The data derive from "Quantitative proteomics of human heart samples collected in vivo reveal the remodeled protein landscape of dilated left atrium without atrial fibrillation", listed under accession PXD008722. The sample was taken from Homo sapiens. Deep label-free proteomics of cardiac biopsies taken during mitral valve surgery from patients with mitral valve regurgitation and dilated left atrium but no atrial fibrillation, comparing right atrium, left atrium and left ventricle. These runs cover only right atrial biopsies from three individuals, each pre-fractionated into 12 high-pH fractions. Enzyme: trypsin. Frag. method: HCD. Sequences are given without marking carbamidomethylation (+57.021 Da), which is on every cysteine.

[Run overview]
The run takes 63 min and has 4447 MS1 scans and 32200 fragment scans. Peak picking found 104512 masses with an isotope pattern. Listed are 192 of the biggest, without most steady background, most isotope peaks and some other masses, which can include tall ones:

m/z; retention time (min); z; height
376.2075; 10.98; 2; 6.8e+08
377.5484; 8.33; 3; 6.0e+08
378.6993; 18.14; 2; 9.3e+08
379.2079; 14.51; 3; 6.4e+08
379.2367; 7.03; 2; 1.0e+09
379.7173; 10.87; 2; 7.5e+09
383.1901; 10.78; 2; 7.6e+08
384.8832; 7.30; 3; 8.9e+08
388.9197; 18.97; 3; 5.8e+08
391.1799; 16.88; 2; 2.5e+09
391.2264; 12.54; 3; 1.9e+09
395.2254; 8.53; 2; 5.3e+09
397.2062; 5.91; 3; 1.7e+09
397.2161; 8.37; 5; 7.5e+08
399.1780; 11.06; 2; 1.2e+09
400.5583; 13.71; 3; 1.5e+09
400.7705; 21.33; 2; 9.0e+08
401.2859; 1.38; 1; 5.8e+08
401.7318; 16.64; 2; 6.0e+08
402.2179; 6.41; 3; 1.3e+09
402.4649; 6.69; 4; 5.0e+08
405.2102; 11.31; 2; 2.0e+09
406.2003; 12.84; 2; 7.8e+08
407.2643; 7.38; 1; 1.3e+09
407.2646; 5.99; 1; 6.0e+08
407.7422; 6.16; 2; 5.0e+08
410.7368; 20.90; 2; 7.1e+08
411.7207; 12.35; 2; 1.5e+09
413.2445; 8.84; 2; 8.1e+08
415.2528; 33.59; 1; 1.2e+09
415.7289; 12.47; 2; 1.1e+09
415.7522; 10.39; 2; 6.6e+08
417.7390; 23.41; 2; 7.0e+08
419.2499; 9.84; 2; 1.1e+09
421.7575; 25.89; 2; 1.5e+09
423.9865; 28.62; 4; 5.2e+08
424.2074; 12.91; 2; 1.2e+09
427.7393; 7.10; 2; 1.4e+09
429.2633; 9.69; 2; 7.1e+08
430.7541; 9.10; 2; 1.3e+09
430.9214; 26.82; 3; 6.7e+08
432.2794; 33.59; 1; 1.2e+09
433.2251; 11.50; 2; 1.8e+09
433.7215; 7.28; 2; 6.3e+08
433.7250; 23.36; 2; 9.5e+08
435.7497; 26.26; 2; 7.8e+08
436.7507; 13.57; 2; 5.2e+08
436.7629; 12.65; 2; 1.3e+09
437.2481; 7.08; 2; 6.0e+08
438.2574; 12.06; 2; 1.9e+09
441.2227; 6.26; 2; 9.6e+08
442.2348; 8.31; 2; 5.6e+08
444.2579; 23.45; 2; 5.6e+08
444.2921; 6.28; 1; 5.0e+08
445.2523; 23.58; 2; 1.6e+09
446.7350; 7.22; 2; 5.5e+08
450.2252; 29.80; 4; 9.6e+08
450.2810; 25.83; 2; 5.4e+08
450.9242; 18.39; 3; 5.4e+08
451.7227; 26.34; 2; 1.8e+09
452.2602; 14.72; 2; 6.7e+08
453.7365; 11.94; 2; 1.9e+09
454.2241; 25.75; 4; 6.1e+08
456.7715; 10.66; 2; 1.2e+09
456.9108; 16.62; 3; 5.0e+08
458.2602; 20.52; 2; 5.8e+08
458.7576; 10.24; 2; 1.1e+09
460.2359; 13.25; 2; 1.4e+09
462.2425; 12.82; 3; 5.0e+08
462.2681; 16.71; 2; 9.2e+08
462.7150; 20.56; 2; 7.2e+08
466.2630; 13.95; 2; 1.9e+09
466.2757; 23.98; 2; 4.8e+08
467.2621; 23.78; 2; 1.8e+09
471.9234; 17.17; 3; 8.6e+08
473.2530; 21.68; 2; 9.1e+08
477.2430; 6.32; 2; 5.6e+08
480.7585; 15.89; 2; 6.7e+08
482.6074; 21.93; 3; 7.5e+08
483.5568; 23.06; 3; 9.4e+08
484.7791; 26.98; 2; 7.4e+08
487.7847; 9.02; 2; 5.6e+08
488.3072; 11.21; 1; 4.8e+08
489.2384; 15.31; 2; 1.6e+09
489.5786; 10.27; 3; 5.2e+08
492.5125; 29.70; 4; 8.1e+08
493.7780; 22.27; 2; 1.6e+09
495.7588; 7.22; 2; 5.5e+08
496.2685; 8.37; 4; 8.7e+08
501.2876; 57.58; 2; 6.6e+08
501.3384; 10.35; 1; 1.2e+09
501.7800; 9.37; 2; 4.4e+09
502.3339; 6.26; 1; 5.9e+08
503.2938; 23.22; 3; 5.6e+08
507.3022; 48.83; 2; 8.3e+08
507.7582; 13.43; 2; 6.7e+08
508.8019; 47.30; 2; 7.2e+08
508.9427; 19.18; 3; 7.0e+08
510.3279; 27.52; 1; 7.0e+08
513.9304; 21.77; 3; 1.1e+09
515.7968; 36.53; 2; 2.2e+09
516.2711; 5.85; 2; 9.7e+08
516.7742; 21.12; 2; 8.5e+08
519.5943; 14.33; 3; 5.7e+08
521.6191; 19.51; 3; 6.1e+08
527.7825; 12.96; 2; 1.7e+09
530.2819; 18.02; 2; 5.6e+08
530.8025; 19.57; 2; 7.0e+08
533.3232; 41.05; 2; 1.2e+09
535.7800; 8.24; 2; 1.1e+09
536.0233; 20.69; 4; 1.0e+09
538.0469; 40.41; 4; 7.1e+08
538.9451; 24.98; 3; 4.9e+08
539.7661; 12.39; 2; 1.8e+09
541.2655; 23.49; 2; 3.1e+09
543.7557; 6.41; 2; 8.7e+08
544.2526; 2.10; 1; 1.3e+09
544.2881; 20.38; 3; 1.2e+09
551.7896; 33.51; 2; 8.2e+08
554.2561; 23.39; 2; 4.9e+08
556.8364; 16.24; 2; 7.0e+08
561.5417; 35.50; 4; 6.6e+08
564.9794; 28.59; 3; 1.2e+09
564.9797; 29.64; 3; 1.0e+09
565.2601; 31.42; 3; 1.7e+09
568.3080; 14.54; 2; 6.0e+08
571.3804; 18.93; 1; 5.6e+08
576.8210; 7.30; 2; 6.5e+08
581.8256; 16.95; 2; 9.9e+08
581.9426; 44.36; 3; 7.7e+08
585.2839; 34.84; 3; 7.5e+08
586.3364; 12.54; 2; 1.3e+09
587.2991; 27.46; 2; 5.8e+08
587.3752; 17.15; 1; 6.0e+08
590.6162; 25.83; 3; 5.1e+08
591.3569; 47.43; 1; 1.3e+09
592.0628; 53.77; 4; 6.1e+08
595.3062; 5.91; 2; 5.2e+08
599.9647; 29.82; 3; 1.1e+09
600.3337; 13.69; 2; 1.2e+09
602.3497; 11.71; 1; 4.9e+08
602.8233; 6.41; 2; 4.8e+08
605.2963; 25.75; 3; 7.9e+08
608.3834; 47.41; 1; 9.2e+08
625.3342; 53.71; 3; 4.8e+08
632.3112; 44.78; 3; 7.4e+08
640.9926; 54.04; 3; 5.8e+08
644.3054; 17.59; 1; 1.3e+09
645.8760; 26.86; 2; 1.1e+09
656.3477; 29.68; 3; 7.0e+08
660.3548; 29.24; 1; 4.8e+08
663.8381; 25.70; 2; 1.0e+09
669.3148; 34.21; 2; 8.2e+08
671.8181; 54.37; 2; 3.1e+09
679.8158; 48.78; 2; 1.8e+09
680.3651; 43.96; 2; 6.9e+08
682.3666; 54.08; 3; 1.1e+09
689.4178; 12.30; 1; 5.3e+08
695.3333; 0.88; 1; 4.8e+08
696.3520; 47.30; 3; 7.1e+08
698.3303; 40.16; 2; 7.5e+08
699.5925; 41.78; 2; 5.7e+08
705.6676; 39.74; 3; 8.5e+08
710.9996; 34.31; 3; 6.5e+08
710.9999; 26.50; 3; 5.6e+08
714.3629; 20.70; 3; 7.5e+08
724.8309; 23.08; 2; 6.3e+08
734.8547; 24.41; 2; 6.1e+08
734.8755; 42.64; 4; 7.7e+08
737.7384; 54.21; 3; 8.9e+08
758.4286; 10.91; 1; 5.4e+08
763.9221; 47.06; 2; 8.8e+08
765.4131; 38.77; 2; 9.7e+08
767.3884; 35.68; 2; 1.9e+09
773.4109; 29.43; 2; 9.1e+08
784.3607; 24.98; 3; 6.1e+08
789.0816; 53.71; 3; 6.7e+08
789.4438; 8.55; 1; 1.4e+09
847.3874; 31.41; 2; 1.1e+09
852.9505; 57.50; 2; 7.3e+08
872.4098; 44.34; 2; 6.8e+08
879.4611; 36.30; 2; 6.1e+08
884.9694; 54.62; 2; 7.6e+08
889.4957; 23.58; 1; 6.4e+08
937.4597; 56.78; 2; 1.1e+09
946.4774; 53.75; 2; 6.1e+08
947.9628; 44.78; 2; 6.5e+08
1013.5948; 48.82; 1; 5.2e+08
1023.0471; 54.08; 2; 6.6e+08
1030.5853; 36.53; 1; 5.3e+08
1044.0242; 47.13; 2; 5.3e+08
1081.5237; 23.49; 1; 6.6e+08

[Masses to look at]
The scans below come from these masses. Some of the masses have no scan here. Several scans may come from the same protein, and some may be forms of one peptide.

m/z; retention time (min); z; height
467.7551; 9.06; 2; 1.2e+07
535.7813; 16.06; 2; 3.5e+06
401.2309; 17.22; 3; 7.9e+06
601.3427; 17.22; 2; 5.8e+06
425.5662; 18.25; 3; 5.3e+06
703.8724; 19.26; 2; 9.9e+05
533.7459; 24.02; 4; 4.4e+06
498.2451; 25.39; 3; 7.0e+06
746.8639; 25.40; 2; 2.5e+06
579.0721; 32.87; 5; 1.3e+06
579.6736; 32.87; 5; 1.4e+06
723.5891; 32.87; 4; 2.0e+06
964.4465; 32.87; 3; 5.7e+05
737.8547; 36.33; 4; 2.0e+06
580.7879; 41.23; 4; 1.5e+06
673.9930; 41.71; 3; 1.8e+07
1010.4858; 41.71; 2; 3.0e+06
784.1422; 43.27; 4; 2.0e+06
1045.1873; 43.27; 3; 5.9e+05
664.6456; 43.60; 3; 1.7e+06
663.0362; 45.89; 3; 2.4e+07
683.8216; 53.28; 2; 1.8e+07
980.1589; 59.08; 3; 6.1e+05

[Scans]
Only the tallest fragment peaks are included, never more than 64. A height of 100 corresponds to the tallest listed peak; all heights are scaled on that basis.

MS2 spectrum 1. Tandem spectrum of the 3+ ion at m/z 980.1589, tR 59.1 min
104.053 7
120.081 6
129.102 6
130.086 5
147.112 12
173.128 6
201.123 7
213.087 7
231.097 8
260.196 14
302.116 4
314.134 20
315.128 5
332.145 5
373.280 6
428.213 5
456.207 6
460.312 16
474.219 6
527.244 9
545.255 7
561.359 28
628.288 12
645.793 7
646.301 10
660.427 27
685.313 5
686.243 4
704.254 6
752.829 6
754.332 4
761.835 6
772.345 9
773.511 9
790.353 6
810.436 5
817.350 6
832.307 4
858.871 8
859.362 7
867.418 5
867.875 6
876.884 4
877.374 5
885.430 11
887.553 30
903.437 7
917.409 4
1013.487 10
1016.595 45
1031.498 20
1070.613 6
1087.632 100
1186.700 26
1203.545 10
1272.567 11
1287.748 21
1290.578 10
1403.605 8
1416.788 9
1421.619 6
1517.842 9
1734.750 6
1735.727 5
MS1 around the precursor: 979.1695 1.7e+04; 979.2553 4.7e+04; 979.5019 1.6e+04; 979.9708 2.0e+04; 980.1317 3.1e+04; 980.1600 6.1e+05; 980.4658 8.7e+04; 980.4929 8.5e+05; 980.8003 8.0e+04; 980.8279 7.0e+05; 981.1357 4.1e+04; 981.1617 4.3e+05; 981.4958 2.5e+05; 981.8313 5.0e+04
Marked peaks: 147.112 (y1 +K), 260.196 (y2 +L), 373.280 (y3 +I), 460.312 (y4 +S), 561.359 (y5 +T), 660.427 (y6 +V), 773.511 (y7 +I), 887.553 (y8 +N), 1016.595 (y9 +E), 1087.632 (y10 +A), 1186.700 (y11 +V), 1287.748 (y12 +T), 1416.788 (y13 +E), 1517.842 (y14 +T), 474.219 (b5), 545.255 (b6 +A), 646.301 (b7 +T), 790.353 (b9 +GS), 903.437 (b10 +L), 1031.498 (b11 +Q), 1203.545 (b13 +GD), 1290.578 (b14 +S), 1421.619 (b15 +M), 129.102 (y1-H2O), 130.086 (y1-NH3), 1070.613 (y10-NH3), 456.207 (b5-H2O), 527.244 (b6-H2O), 628.288 (b7-H2O), 685.313 (b8-H2O), 772.345 (b9-H2O), 885.430 (b10-H2O), 1013.487 (b11-H2O), 1272.567 (b14-H2O), 1403.605 (b15-H2O), 1734.750 (b18-H2O), 1735.727 (b18-NH3), 173.128 (internal SL-CO), 201.123 (internal SL), 213.087 (internal TE-H2O), 231.097 (internal TE), 314.134 (internal TET-H2O), 315.128 (internal AEN), 332.145 (internal TET), 428.213 (internal AENI), 104.053 (imm(M))
ID: LGTSDATGSLQGDSMTETVAENIVTSILK
Est. probability: 99%

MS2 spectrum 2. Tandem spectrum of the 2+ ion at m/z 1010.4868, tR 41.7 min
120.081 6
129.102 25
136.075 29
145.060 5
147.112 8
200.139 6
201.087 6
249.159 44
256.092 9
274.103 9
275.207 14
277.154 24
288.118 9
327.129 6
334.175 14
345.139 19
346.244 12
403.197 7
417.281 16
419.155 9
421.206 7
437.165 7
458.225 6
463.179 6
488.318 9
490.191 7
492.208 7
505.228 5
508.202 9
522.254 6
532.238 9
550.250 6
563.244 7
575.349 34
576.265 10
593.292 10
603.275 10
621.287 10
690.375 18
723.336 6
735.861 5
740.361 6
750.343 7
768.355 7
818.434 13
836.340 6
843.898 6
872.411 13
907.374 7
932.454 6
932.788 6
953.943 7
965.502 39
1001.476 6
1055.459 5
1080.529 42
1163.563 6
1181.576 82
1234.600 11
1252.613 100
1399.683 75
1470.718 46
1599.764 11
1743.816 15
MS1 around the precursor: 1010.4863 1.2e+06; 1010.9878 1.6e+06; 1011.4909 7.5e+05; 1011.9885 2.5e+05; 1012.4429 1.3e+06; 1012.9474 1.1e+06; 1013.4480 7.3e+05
Marked peaks: 147.112 (y1 +K), 275.207 (y2 +K), 346.244 (y3 +A), 417.281 (y4 +A), 488.318 (y5 +A), 575.349 (y6 +S), 690.375 (y7 +D), 818.434 (y8 +Q), 965.502 (y9 +F), 1080.529 (y10 +D), 1181.576 (y11 +T), 1252.613 (y12 +A), 1399.683 (y13 +F), 1470.718 (y14 +A), 735.861 (y14(2+)), 1599.764 (y15 +E), 843.898 (y16(2+) +S), 1743.816 (y17 +G), 872.411 (y17(2+)), 953.943 (y18(2+) +Y), 277.154 (b2 +LY), 334.175 (b3 +G), 421.206 (b4 +S), 550.250 (b5 +E), 621.287 (b6 +A), 768.355 (b7 +F), 1055.459 (b10 +ATD), 129.102 (y1-H2O), 1163.563 (y11-H2O), 1234.600 (y12-H2O), 403.197 (b4-H2O), 532.238 (b5-H2O), 603.275 (b6-H2O), 750.343 (b7-H2O), 249.159 (a2), 522.254 (a5), 593.292 (a6), 740.361 (a7), 1001.476 (precursor-H2O(2+)), 145.060 (internal GS), 200.139 (internal AK), 201.087 (internal EA), 256.092 (internal GSE-H2O), 274.103 (internal GSE), 288.118 (internal SEA), 345.139 (internal GSEA), 437.165 (internal YGSE), 492.208 (internal TDFQ), 120.081 (imm(F)), 136.075 (imm(Y))
ID: LYGSEAFATDFQDSAAAKK
Est. probability: 99%

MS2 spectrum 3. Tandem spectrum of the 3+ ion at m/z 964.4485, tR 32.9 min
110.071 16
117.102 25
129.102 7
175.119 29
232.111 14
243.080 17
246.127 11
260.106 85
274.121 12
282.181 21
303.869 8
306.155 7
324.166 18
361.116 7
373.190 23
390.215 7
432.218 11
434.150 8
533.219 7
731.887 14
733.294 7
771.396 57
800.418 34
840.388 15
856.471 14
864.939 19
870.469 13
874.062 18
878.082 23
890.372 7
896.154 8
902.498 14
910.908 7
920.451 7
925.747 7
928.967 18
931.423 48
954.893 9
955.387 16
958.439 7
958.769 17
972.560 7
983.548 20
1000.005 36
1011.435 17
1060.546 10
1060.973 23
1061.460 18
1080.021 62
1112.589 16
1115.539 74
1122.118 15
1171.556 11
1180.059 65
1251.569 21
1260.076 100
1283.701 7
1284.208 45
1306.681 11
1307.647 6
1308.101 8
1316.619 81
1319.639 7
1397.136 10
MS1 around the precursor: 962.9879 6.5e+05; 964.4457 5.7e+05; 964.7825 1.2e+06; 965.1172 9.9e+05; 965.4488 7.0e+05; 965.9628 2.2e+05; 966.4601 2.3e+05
Marked peaks: 175.119 (y1 +R), 432.218 (y3 +QE), 771.396 (y6 +PLE), 870.469 (y7 +V), 983.548 (y8 +L), 1112.589 (y9 +E), 1306.681 (y11 +GH), 731.887 (y12(2+) +R), 800.418 (y13(2+) +H), 864.939 (y14(2+) +E), 928.967 (y15(2+) +Q), 1000.005 (y17(2+) +AA), 1080.021 (y18(2+) +C), 1115.539 (y19(2+) +A), 1180.059 (y20(2+) +E), 1260.076 (y21(2+) +C), 840.388 (y21(3+)), 1316.619 (y22(2+) +L), 878.082 (y22(3+)), 931.423 (y23(3+) +C), 260.106 (b2 +VC), 373.190 (b3 +L), 533.219 (b4 +C), 733.294 (b6 +EA), 890.372 (b15(2+)), 954.893 (b16(2+) +E), 1011.435 (b17(2+) +L), 1060.973 (b18(2+) +V), 920.451 (y15-NH3(2+)), 1171.556 (y20-NH3(2+)), 1251.569 (y21-NH3(2+)), 1308.101 (y22-NH3(2+)), 232.111 (a2), 958.439 (precursor-H2O(3+)), 958.769 (precursor-NH3(3+)), 246.127 (internal CL-CO), 274.121 (internal CL), 361.116 (internal CEA), 434.150 (internal CLC), 110.071 (imm(H)), 955.387 (b16(2+) M+1)
ID: VCLCEACAAQEHRGHELVPLEQER
Est. probability: 99%

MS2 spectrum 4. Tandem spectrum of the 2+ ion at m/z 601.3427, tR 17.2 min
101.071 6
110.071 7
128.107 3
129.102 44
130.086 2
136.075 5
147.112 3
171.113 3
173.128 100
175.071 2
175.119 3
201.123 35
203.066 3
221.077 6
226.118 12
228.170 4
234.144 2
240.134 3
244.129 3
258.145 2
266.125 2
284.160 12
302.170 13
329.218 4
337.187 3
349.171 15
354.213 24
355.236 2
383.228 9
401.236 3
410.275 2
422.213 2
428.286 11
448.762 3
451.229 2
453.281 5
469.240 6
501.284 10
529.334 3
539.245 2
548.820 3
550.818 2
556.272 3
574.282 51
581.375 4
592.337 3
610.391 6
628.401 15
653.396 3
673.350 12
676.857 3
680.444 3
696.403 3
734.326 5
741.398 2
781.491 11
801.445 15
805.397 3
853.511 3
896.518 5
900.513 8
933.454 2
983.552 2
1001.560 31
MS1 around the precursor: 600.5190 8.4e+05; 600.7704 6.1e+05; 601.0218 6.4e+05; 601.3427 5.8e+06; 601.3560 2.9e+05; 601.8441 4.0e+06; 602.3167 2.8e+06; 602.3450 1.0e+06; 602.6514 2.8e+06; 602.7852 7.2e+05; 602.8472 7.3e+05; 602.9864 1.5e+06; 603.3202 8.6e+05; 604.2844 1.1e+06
Marked peaks: 221.077 (y2 +N[+0.9840]S), 349.171 (y3 +K), 574.282 (y5 +PQ), 673.350 (y6 +V), 801.445 (y7 +K), 900.513 (y8 +V), 1001.560 (y9 +T), 501.284 (y9(2+)), 550.818 (y10(2+) +V), 201.123 (b2 +TV), 302.170 (b3 +T), 401.236 (b4 +V), 529.334 (b5 +K), 628.401 (b6 +V), 853.511 (b8 +PQ), 548.820 (b10(2+) +KN[+0.9840]), 203.066 (y2-H2O), 556.272 (y5-H2O), 983.552 (y9-H2O), 284.160 (b3-H2O), 383.228 (b4-H2O), 610.391 (b6-H2O), 173.128 (a2), 592.337 (precursor-H2O(2+)), 226.118 (internal PQ), 228.170 (internal VK), 244.129 (internal KN[+0.9840]), 329.218 (internal TVK), 354.213 (internal PQK), 428.286 (internal VTVK), 453.281 (internal KVPQ), 469.240 (internal PQKN[+0.9840]), 101.071 (imm(Q))
ID: TVTVKVPQKN[+0.9840]S
Est. probability: 99%

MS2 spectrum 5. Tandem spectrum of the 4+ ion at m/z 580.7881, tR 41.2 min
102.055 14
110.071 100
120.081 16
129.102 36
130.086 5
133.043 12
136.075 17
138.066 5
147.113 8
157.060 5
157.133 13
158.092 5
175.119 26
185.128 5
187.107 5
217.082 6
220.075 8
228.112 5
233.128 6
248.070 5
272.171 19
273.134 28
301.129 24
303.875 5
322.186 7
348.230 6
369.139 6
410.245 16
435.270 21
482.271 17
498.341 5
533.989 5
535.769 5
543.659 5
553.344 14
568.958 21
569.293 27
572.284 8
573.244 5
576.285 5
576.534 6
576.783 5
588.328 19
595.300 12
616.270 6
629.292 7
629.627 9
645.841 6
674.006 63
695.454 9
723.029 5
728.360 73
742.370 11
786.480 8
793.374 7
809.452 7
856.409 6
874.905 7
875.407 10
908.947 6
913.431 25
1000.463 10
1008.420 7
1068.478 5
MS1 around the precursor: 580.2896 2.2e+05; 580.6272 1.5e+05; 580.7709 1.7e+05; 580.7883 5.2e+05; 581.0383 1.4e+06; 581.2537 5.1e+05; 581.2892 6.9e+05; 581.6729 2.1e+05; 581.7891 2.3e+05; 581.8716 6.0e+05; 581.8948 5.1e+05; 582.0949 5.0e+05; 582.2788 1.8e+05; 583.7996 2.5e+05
Marked peaks: 175.119 (y1 +R), 435.270 (y3 +FI), 410.245 (y6(2+) +RLD), 588.328 (y9(2+) +QID), 645.841 (y10(2+) +D), 568.958 (y13(3+) +ERE), 674.006 (y16(3+) +SVE), 728.360 (y17(3+) +Y), 301.129 (b2 +HY), 616.270 (b5 +SVE), 573.244 (b9(2+)), 629.292 (b15(3+)), 158.092 (y1-NH3), 908.947 (y14-NH3(2+)), 273.134 (a2), 576.285 (precursor-H2O(4+)), 576.534 (precursor-NH3(4+)), 187.107 (internal SV), 102.055 (imm(E)), 110.071 (imm(H)), 120.081 (imm(F)), 136.075 (imm(Y)), 569.293 (y13(3+) M+1), 576.783 (precursor-NH3(4+) M+1), 629.627 (b15(3+) M+1)
ID: HYSVEEREDQIDRLDFIR
Est. probability: 90%

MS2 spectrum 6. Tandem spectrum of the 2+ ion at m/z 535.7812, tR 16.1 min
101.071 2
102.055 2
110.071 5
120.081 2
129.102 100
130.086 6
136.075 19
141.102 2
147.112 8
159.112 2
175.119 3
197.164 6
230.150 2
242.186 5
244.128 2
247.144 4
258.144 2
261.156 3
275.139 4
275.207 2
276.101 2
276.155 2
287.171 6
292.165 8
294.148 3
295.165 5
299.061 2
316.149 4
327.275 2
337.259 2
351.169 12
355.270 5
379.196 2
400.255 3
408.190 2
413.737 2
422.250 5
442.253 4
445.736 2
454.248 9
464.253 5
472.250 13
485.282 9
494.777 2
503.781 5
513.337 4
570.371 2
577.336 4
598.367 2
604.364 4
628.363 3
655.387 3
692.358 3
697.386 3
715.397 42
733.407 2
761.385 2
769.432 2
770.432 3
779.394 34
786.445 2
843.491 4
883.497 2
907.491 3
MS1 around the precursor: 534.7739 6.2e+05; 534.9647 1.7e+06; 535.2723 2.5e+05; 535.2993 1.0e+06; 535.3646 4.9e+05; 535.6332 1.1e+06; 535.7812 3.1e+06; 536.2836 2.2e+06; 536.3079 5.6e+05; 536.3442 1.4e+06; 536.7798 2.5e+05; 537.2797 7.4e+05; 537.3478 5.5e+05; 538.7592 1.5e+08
Marked peaks: 147.112 (y1 +K), 294.148 (y2 +M[+15.9949]), 351.169 (y3 +G), 464.253 (y4 +I), 577.336 (y5 +L), 692.358 (y6 +D), 779.394 (y7 +S), 907.491 (y8 +K), 454.248 (y8(2+)), 292.165 (b2 +YK), 379.196 (b3 +S), 129.102 (y1-H2O), 130.086 (y1-NH3), 230.150 (y2-CH4SO), 287.171 (y3-CH4SO), 400.255 (y4-CH4SO), 513.337 (y5-CH4SO), 628.363 (y6-CH4SO), 715.397 (y7-CH4SO), 761.385 (y7-H2O), 843.491 (y8-CH4SO), 422.250 (y8-CH4SO(2+)), 445.736 (y8-NH3(2+)), 275.139 (b2-NH3), 503.781 (precursor-CH4SO(2+)), 316.149 (internal SDL), 136.075 (imm(Y))
ID: YKSDLIGM[+15.9949]K
Est. probability: 99%

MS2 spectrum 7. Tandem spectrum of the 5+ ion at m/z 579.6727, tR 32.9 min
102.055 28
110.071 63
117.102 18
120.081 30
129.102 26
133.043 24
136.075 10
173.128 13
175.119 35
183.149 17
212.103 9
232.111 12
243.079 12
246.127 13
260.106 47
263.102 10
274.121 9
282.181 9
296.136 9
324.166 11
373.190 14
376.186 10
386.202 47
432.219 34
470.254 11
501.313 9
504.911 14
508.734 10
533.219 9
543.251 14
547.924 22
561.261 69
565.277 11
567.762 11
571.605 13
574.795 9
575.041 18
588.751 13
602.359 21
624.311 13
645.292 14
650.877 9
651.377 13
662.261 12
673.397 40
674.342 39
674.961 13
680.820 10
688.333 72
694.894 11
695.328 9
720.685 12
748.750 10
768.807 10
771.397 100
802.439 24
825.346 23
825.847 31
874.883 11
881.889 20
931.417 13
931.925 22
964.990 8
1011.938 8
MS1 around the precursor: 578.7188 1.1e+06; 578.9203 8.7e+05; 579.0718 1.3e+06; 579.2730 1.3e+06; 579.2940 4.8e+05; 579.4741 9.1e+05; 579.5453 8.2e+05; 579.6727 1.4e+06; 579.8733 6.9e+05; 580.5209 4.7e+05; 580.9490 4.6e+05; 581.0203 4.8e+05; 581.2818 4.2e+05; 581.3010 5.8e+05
Marked peaks: 175.119 (y1 +R), 432.219 (y3 +QE), 561.261 (y4 +E), 674.342 (y5 +L), 771.397 (y6 +P), 386.202 (y6(2+)), 931.417 (y23(3+)), 260.106 (b2 +VC), 373.190 (b3 +L), 533.219 (b4 +C), 662.261 (b5 +E), 543.251 (y4-H2O), 232.111 (a2), 102.055 (imm(E)), 110.071 (imm(H)), 133.043 (imm(C(cam)))
ID: VCLCEACAAQEHRGHELVPLEQER with an M+3 precursor
Est. probability: 65%
Other possibilities: VCLCEACAAQ[+0.9840]EHRGHELVPLEQER with an M+2 precursor - 25%
The extra dalton could be deamidation or an isotope peak.

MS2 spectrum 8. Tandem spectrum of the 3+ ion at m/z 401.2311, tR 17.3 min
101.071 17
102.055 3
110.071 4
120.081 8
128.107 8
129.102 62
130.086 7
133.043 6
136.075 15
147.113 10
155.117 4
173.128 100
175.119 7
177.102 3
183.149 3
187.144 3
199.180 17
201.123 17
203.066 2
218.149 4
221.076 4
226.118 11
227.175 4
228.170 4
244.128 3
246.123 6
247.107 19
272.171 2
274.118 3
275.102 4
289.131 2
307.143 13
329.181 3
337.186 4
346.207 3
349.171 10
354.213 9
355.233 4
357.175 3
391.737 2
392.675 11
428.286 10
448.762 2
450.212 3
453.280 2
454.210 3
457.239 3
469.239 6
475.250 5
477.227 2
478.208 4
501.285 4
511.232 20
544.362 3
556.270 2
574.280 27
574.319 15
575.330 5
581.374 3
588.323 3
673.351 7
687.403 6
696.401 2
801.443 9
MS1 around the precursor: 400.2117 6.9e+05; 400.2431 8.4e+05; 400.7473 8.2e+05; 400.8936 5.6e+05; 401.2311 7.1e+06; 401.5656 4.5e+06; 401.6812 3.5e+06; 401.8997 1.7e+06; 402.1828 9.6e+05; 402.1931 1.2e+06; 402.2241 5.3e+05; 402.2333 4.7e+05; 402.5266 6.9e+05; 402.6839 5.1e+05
The same neutral mass as scan 4, in a different charge state and at about the same time. Recurring here: that scan's b2, y2, y3, y5, y6, y7 and y9(2+).
Marked peaks: 221.076 (y2 +N[+0.9840]S), 349.171 (y3 +K), 477.227 (y4 +Q), 574.280 (y5 +P), 673.351 (y6 +V), 801.443 (y7 +K), 501.285 (y9(2+) +TV), 201.123 (b2 +TV), 203.066 (y2-H2O), 556.270 (y5-H2O), 173.128 (a2), 354.213 (internal PQK), 428.286 (internal VTVK), 453.280 (internal KVPQ), 469.239 (internal PQKN[+0.9840]), 101.071 (imm(Q))
ID: TVTVKVPQKN[+0.9840]S
Est. probability: 95%

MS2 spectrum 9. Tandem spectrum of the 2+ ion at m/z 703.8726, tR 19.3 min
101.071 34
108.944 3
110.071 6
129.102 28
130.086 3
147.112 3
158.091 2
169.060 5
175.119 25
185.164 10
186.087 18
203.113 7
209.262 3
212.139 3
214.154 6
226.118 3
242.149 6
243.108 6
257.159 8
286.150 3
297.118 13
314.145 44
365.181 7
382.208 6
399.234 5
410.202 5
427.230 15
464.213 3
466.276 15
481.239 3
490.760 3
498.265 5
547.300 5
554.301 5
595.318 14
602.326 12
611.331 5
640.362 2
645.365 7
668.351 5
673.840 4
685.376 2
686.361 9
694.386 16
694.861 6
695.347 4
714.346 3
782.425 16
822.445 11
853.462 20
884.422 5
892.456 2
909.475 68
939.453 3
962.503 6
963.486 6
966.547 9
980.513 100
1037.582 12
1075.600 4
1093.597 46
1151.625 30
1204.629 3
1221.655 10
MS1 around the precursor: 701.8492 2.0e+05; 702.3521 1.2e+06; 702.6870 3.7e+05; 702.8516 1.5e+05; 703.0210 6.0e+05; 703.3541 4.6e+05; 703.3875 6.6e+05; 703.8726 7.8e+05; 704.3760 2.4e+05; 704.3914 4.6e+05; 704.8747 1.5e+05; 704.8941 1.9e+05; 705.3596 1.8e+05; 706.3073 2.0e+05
Marked peaks: 175.119 (y1 +R), 466.276 (y3 +YK), 595.318 (y4 +E), 694.386 (y5 +V), 822.445 (y6 +Q), 909.475 (y7 +S), 980.513 (y8 +A), 490.760 (y8(2+)), 1093.597 (y9 +L), 547.300 (y9(2+)), 1221.655 (y10 +Q), 611.331 (y10(2+)), 668.351 (y11(2+) +N), 186.087 (b2 +AN), 314.145 (b3 +Q), 427.230 (b4 +L), 498.265 (b5 +A), 892.456 (y7-NH3), 962.503 (y8-H2O), 963.486 (y8-NH3), 1204.629 (y10-NH3), 602.326 (y10-H2O(2+)), 169.060 (b2-NH3), 297.118 (b3-NH3), 410.202 (b4-NH3), 481.239 (b5-NH3), 158.091 (a2), 286.150 (a3), 399.234 (a4), 694.861 (precursor-H2O(2+)), 214.154 (internal QL-CO), 242.149 (internal QL), 243.108 (internal NQ), 101.071 (imm(Q))
ID: ANQLASQVEYKR
Est. probability: 99%

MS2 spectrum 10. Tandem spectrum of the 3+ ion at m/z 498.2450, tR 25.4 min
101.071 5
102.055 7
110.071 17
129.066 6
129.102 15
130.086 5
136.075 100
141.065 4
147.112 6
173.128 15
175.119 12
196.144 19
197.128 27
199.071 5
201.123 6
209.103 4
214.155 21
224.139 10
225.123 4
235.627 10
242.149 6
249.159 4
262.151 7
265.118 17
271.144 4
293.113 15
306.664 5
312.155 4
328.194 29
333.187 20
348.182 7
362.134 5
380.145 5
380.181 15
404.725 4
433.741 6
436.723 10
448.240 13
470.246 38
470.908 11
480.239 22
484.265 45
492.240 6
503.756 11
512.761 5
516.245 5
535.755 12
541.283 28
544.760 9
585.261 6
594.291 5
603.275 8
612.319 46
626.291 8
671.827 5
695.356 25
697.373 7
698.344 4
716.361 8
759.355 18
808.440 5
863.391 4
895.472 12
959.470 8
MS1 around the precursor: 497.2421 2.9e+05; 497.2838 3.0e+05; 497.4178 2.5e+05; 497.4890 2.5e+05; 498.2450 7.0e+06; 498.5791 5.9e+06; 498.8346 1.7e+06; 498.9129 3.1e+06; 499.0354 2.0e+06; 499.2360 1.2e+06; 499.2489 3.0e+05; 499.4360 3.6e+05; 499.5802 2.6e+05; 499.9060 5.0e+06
Marked peaks: 175.119 (y1 +R), 262.151 (y2 +S), 333.187 (y3 +A), 470.246 (y4 +H), 235.627 (y4(2+)), 541.283 (y5 +A), 271.144 (y5(2+)), 612.319 (y6 +A), 306.664 (y6(2+)), 759.355 (y7 +M[+15.9949]), 380.181 (y7(2+)), 436.723 (y8(2+) +L), 959.470 (y9 +S), 480.239 (y9(2+)), 544.760 (y10(2+) +E), 626.291 (y11(2+) +Y), 242.149 (b2 +QL), 695.356 (y7-CH4SO), 348.182 (y7-CH4SO(2+)), 808.440 (y8-CH4SO), 404.725 (y8-CH4SO(2+)), 895.472 (y9-CH4SO), 448.240 (y9-CH4SO(2+)), 512.761 (y10-CH4SO(2+)), 535.755 (y10-H2O(2+)), 594.291 (y11-CH4SO(2+)), 224.139 (b2-H2O), 225.123 (b2-NH3), 516.245 (b4-H2O), 603.275 (b5-H2O), 716.361 (b6-H2O), 863.391 (b7-H2O), 101.071 (a1), 214.155 (a2), 492.240 (precursor-H2O(3+)), 173.128 (internal SL-CO), 201.123 (internal SL), 209.103 (internal AH), 265.118 (internal YE-CO), 293.113 (internal YE), 362.134 (internal YES-H2O), 380.145 (internal YES), 102.055 (imm(E)), 110.071 (imm(H)), 136.075 (imm(Y))
ID: QLYESLM[+15.9949]AAHASR
Est. probability: 99%

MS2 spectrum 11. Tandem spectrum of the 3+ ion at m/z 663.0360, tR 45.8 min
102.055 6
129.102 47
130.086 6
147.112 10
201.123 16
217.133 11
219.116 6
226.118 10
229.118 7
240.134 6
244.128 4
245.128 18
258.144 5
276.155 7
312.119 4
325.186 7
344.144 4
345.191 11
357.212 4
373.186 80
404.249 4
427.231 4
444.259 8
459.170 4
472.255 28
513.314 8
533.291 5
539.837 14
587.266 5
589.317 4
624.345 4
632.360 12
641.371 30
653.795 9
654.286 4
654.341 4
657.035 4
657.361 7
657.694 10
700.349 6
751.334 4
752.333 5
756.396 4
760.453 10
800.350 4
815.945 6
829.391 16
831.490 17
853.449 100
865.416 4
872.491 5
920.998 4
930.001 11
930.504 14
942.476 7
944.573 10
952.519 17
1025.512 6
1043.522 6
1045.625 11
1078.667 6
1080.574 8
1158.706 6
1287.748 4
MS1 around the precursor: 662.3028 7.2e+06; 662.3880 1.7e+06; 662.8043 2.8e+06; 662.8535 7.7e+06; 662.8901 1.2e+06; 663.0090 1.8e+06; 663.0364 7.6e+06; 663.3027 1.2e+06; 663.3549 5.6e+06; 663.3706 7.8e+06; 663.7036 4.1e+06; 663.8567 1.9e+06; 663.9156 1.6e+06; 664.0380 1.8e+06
Marked peaks: -
ID: unknown

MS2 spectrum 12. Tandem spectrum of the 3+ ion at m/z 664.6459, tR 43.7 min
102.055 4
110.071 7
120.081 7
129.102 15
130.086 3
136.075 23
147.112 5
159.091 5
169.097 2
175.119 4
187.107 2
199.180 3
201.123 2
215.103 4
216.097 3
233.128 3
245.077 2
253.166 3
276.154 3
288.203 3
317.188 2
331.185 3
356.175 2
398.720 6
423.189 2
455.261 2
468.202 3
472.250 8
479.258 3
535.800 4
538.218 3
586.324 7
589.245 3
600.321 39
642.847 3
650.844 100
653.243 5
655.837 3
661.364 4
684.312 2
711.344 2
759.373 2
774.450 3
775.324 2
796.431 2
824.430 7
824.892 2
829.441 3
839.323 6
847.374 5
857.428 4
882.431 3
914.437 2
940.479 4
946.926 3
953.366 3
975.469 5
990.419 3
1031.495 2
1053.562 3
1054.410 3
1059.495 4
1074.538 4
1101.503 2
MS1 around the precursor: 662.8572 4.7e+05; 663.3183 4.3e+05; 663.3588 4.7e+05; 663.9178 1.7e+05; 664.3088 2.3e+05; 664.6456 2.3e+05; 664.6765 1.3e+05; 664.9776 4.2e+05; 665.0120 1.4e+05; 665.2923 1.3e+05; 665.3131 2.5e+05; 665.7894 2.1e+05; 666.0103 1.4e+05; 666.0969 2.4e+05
Marked peaks: 175.119 (y1 +R), 684.312 (y5), 847.374 (y6 +Y), 975.469 (y7 +K), 1074.538 (y8 +V), 759.373 (y12(2+)), 824.892 (y13(2+) +M), 946.926 (y15(2+) +DE), 215.103 (b2 +VD), 187.107 (a2), 102.055 (imm(E)), 136.075 (imm(Y))
ID: VDEMSQDIVKYNTYMR
Est. probability: 90%

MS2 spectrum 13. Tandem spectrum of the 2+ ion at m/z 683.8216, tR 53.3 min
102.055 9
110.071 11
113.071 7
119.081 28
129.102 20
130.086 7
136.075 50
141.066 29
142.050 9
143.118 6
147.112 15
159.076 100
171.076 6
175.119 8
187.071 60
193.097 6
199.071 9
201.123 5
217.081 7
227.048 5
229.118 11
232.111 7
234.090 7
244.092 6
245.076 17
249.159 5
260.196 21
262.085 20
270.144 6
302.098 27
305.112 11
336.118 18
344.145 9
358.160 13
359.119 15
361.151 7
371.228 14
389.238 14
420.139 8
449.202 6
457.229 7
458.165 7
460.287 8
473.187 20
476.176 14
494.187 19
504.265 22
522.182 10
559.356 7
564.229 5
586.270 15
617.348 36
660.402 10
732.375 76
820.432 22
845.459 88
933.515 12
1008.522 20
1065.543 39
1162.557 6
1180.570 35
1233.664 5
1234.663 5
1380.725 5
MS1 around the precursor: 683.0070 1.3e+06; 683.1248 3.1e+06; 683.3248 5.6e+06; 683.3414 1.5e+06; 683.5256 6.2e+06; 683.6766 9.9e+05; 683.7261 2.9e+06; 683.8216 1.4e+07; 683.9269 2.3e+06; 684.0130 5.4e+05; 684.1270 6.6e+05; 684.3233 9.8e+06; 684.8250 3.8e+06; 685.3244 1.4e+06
Marked peaks: -
ID: none found
Some peaks fit a peptide that may have been co-isolated: TCVADESAENCDKSLHTLFGDKLCTVATLR/5 at m/z 683.12, with 175.119 (y1), 262.085 (b2), 361.151 (b3), 460.287 (y4), 559.356 (y5), 660.402 (y6), 820.432 (y7), 933.515 (y8), 1233.664 (y11), 1380.725 (y12)

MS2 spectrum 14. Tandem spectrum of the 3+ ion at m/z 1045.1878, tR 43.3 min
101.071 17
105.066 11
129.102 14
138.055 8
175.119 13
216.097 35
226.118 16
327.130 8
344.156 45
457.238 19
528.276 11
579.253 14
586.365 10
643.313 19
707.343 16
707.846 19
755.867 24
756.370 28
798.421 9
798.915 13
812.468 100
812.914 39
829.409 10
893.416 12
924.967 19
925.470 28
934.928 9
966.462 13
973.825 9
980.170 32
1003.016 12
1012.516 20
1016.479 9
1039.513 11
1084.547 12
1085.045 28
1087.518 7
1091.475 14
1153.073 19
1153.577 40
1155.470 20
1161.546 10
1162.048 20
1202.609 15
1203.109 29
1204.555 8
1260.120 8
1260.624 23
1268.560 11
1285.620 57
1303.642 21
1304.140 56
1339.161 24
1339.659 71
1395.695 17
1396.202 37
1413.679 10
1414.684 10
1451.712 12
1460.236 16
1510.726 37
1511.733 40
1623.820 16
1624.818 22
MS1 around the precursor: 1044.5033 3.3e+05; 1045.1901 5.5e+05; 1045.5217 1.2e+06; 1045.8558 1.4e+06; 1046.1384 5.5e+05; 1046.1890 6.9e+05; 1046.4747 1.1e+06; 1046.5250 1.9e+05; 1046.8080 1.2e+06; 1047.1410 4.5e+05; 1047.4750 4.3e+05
Marked peaks: 175.119 (y1 +R), 586.365 (y5), 812.468 (y7 +PE), 1087.518 (y9 +CD), 1003.016 (y17(2+)), 1084.547 (y18(2+) +Y), 1153.073 (y19(2+) +H), 1202.609 (y20(2+) +V), 1260.120 (y21(2+) +D), 1303.642 (y22(2+) +S), 1339.161 (y23(2+) +A), 1395.695 (y24(2+) +L), 216.097 (b2 +SQ), 344.156 (b3 +Q), 457.238 (b4 +L), 528.276 (b5 +A), 829.409 (b8 +SDV), 966.462 (b9 +H), 1285.620 (b11 +YR), 643.313 (b11(2+)), 1413.679 (b12 +Q), 707.343 (b12(2+)), 1510.726 (b13 +P), 755.867 (b13(2+)), 1623.820 (b14 +L), 924.967 (b16(2+) +PQ), 1161.546 (b20(2+)), 327.130 (b3-NH3), 1414.684 (b25-H2O(2+)), 1039.513 (precursor-NH3(3+)), 226.118 (internal QP), 101.071 (imm(Q)), 707.846 (b12(2+) M+1), 756.370 (b13(2+) M+1), 925.470 (b16(2+) M+1), 1085.045 (y18(2+) M+1), 1153.577 (y19(2+) M+1), 1162.048 (b20(2+) M+1), 1203.109 (y20(2+) M+1), 1260.624 (y21(2+) M+1), 1304.140 (y22(2+) M+1), 1339.659 (y23(2+) M+1), 1396.202 (y24(2+) M+1), 1511.733 (b13 M+1), 1624.818 (b14 M+1)
ID: SQQLASDVHYRQPLPQPTCDPEQLGLR
Est. probability: 99%

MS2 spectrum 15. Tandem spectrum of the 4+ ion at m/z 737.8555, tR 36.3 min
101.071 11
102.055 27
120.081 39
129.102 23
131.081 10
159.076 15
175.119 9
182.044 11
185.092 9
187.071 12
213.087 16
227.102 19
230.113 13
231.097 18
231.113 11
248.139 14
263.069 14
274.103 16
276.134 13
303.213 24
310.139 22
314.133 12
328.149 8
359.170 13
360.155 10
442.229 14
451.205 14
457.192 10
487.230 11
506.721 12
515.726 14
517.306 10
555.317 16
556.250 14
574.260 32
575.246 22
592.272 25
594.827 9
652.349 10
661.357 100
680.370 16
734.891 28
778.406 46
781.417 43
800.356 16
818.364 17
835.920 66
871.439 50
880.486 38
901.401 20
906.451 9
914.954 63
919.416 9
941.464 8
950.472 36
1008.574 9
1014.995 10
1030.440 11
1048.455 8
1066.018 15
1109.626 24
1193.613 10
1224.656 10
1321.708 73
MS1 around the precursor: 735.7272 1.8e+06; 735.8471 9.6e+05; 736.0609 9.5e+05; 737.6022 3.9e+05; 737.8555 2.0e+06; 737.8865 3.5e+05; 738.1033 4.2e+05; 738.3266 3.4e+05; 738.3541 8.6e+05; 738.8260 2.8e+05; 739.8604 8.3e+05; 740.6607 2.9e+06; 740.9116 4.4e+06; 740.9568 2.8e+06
Marked peaks: 303.213 (y2 +RK), 517.306 (y4 +VD), 680.370 (y5 +Y), 781.417 (y6 +T), 880.486 (y7 +V), 1008.574 (y8 +K), 1109.626 (y9 +T), 555.317 (y9(2+)), 1224.656 (y10 +D), 1321.708 (y11 +P), 661.357 (y11(2+)), 734.891 (y12(2+) +F), 778.406 (y13(2+) +S), 835.920 (y14(2+) +D), 871.439 (y15(2+) +A), 914.954 (y16(2+) +S), 950.472 (y17(2+) +A), 1014.995 (y18(2+) +E), 276.134 (b2 +QF), 592.272 (b5 +TQS), 818.364 (b7 +PE), 919.416 (b8 +T), 1048.455 (b9 +E), 129.102 (y1-H2O), 652.349 (y11-H2O(2+)), 941.464 (y17-H2O(2+)), 359.170 (b3-H2O), 360.155 (b3-NH3), 487.230 (b4-H2O), 574.260 (b5-H2O), 575.246 (b5-NH3), 800.356 (b7-H2O), 901.401 (b8-H2O), 1030.440 (b9-H2O), 101.071 (a1), 248.139 (a2), 131.081 (internal AS-CO), 159.076 (internal AS), 185.092 (internal SP), 187.071 (internal AD), 213.087 (internal PD), 227.102 (internal PE), 230.113 (internal TQ), 231.097 (internal ET), 274.103 (internal SAD), 310.139 (internal PET-H2O), 314.133 (internal SPE), 328.149 (internal PET), 442.229 (internal PDTK), 457.192 (internal PETE), 102.055 (imm(E)), 120.081 (imm(F))
ID: QFTQSPETEASADSFPDTKVTYVDRK with an M+1 precursor
Est. probability: 99%

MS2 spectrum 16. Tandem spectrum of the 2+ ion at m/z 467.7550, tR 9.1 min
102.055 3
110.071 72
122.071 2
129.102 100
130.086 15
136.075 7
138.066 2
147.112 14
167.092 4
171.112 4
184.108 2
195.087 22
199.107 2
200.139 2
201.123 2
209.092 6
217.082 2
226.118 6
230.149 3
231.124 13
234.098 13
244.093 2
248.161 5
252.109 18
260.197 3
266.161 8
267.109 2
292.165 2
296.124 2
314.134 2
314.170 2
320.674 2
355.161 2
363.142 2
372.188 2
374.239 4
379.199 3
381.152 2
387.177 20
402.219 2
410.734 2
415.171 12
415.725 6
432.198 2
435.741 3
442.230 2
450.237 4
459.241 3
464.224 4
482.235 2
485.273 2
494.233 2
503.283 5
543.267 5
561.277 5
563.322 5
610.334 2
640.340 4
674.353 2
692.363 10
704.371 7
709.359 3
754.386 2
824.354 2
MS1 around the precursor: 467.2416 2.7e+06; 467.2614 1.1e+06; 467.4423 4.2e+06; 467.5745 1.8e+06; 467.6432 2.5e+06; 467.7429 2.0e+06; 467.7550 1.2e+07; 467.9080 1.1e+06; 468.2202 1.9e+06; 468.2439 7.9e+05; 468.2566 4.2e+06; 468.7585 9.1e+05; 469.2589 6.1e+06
Marked peaks: 147.112 (y1 +K), 248.161 (y2 +T), 379.199 (y3 +M), 450.237 (y4 +A), 563.322 (y5 +L), 692.363 (y6 +E), 410.734 (y7(2+) +K), 372.188 (b3 +NKE), 485.273 (b4 +L), 129.102 (y1-H2O), 130.086 (y1-NH3), 230.149 (y2-H2O), 674.353 (y6-H2O), 402.219 (y7-NH3(2+)), 226.118 (b2-NH3), 355.161 (b3-NH3), 459.241 (precursor-NH3(2+)), 102.055 (imm(E))
ID: NKELAMTK
Est. probability: 99%

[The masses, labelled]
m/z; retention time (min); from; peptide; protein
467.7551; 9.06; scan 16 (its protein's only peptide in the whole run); NKELAMTK; MTRF1L (rests on one peptide)
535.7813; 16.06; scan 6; YKSDLIGM[+15.9949]K; NRAP
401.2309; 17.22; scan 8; TVTVKVPQKN[+0.9840]S; ALDH2
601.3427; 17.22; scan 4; TVTVKVPQKN[+0.9840]S; ALDH2
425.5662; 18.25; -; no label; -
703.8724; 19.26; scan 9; ANQLASQVEYKR; NRAP
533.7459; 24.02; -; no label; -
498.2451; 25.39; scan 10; QLYESLM[+15.9949]AAHASR; MIX23
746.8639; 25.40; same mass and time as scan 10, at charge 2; QLYESLM[+15.9949]AAHASR; MIX23
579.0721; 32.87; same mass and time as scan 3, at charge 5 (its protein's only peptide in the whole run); VCLCEACAAQEHRGHELVPLEQER; TRIM47 (rests on one peptide)
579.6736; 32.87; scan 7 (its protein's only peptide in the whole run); VCLCEACAAQEHRGHELVPLEQER with an M+3 precursor (uncertain); TRIM47 (rests on one peptide)
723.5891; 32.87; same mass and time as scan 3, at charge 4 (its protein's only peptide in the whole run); VCLCEACAAQEHRGHELVPLEQER; TRIM47 (rests on one peptide)
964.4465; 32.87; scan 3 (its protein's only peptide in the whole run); VCLCEACAAQEHRGHELVPLEQER; TRIM47 (rests on one peptide)
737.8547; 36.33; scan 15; QFTQSPETEASADSFPDTKVTYVDRK with an M+1 precursor; SYNM
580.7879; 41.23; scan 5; HYSVEEREDQIDRLDFIR; MFN1
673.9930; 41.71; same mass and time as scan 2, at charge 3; LYGSEAFATDFQDSAAAKK; SERPINA3
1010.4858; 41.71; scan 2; LYGSEAFATDFQDSAAAKK; SERPINA3
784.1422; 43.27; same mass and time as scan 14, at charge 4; SQQLASDVHYRQPLPQPTCDPEQLGLR; NRAP
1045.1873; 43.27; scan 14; SQQLASDVHYRQPLPQPTCDPEQLGLR; NRAP
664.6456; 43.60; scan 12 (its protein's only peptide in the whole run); VDEMSQDIVKYNTYMR; EIF3H (rests on one peptide)
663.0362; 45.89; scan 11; no label; -
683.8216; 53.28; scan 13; no label; -
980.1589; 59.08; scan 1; LGTSDATGSLQGDSMTETVAENIVTSILK; SYNM

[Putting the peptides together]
- Scans 1 and 15: 2 peptides of Synemin (SYNM, O15061). These scans cover residues 620-674 of its 1565 residues.
- Scans 6, 9 and 14: 3 peptides of Nebulin-related-anchoring protein (NRAP, Q86VF7). These scans cover residues 184-195, 1412-1420 and 1615-1641 of its 1730 residues.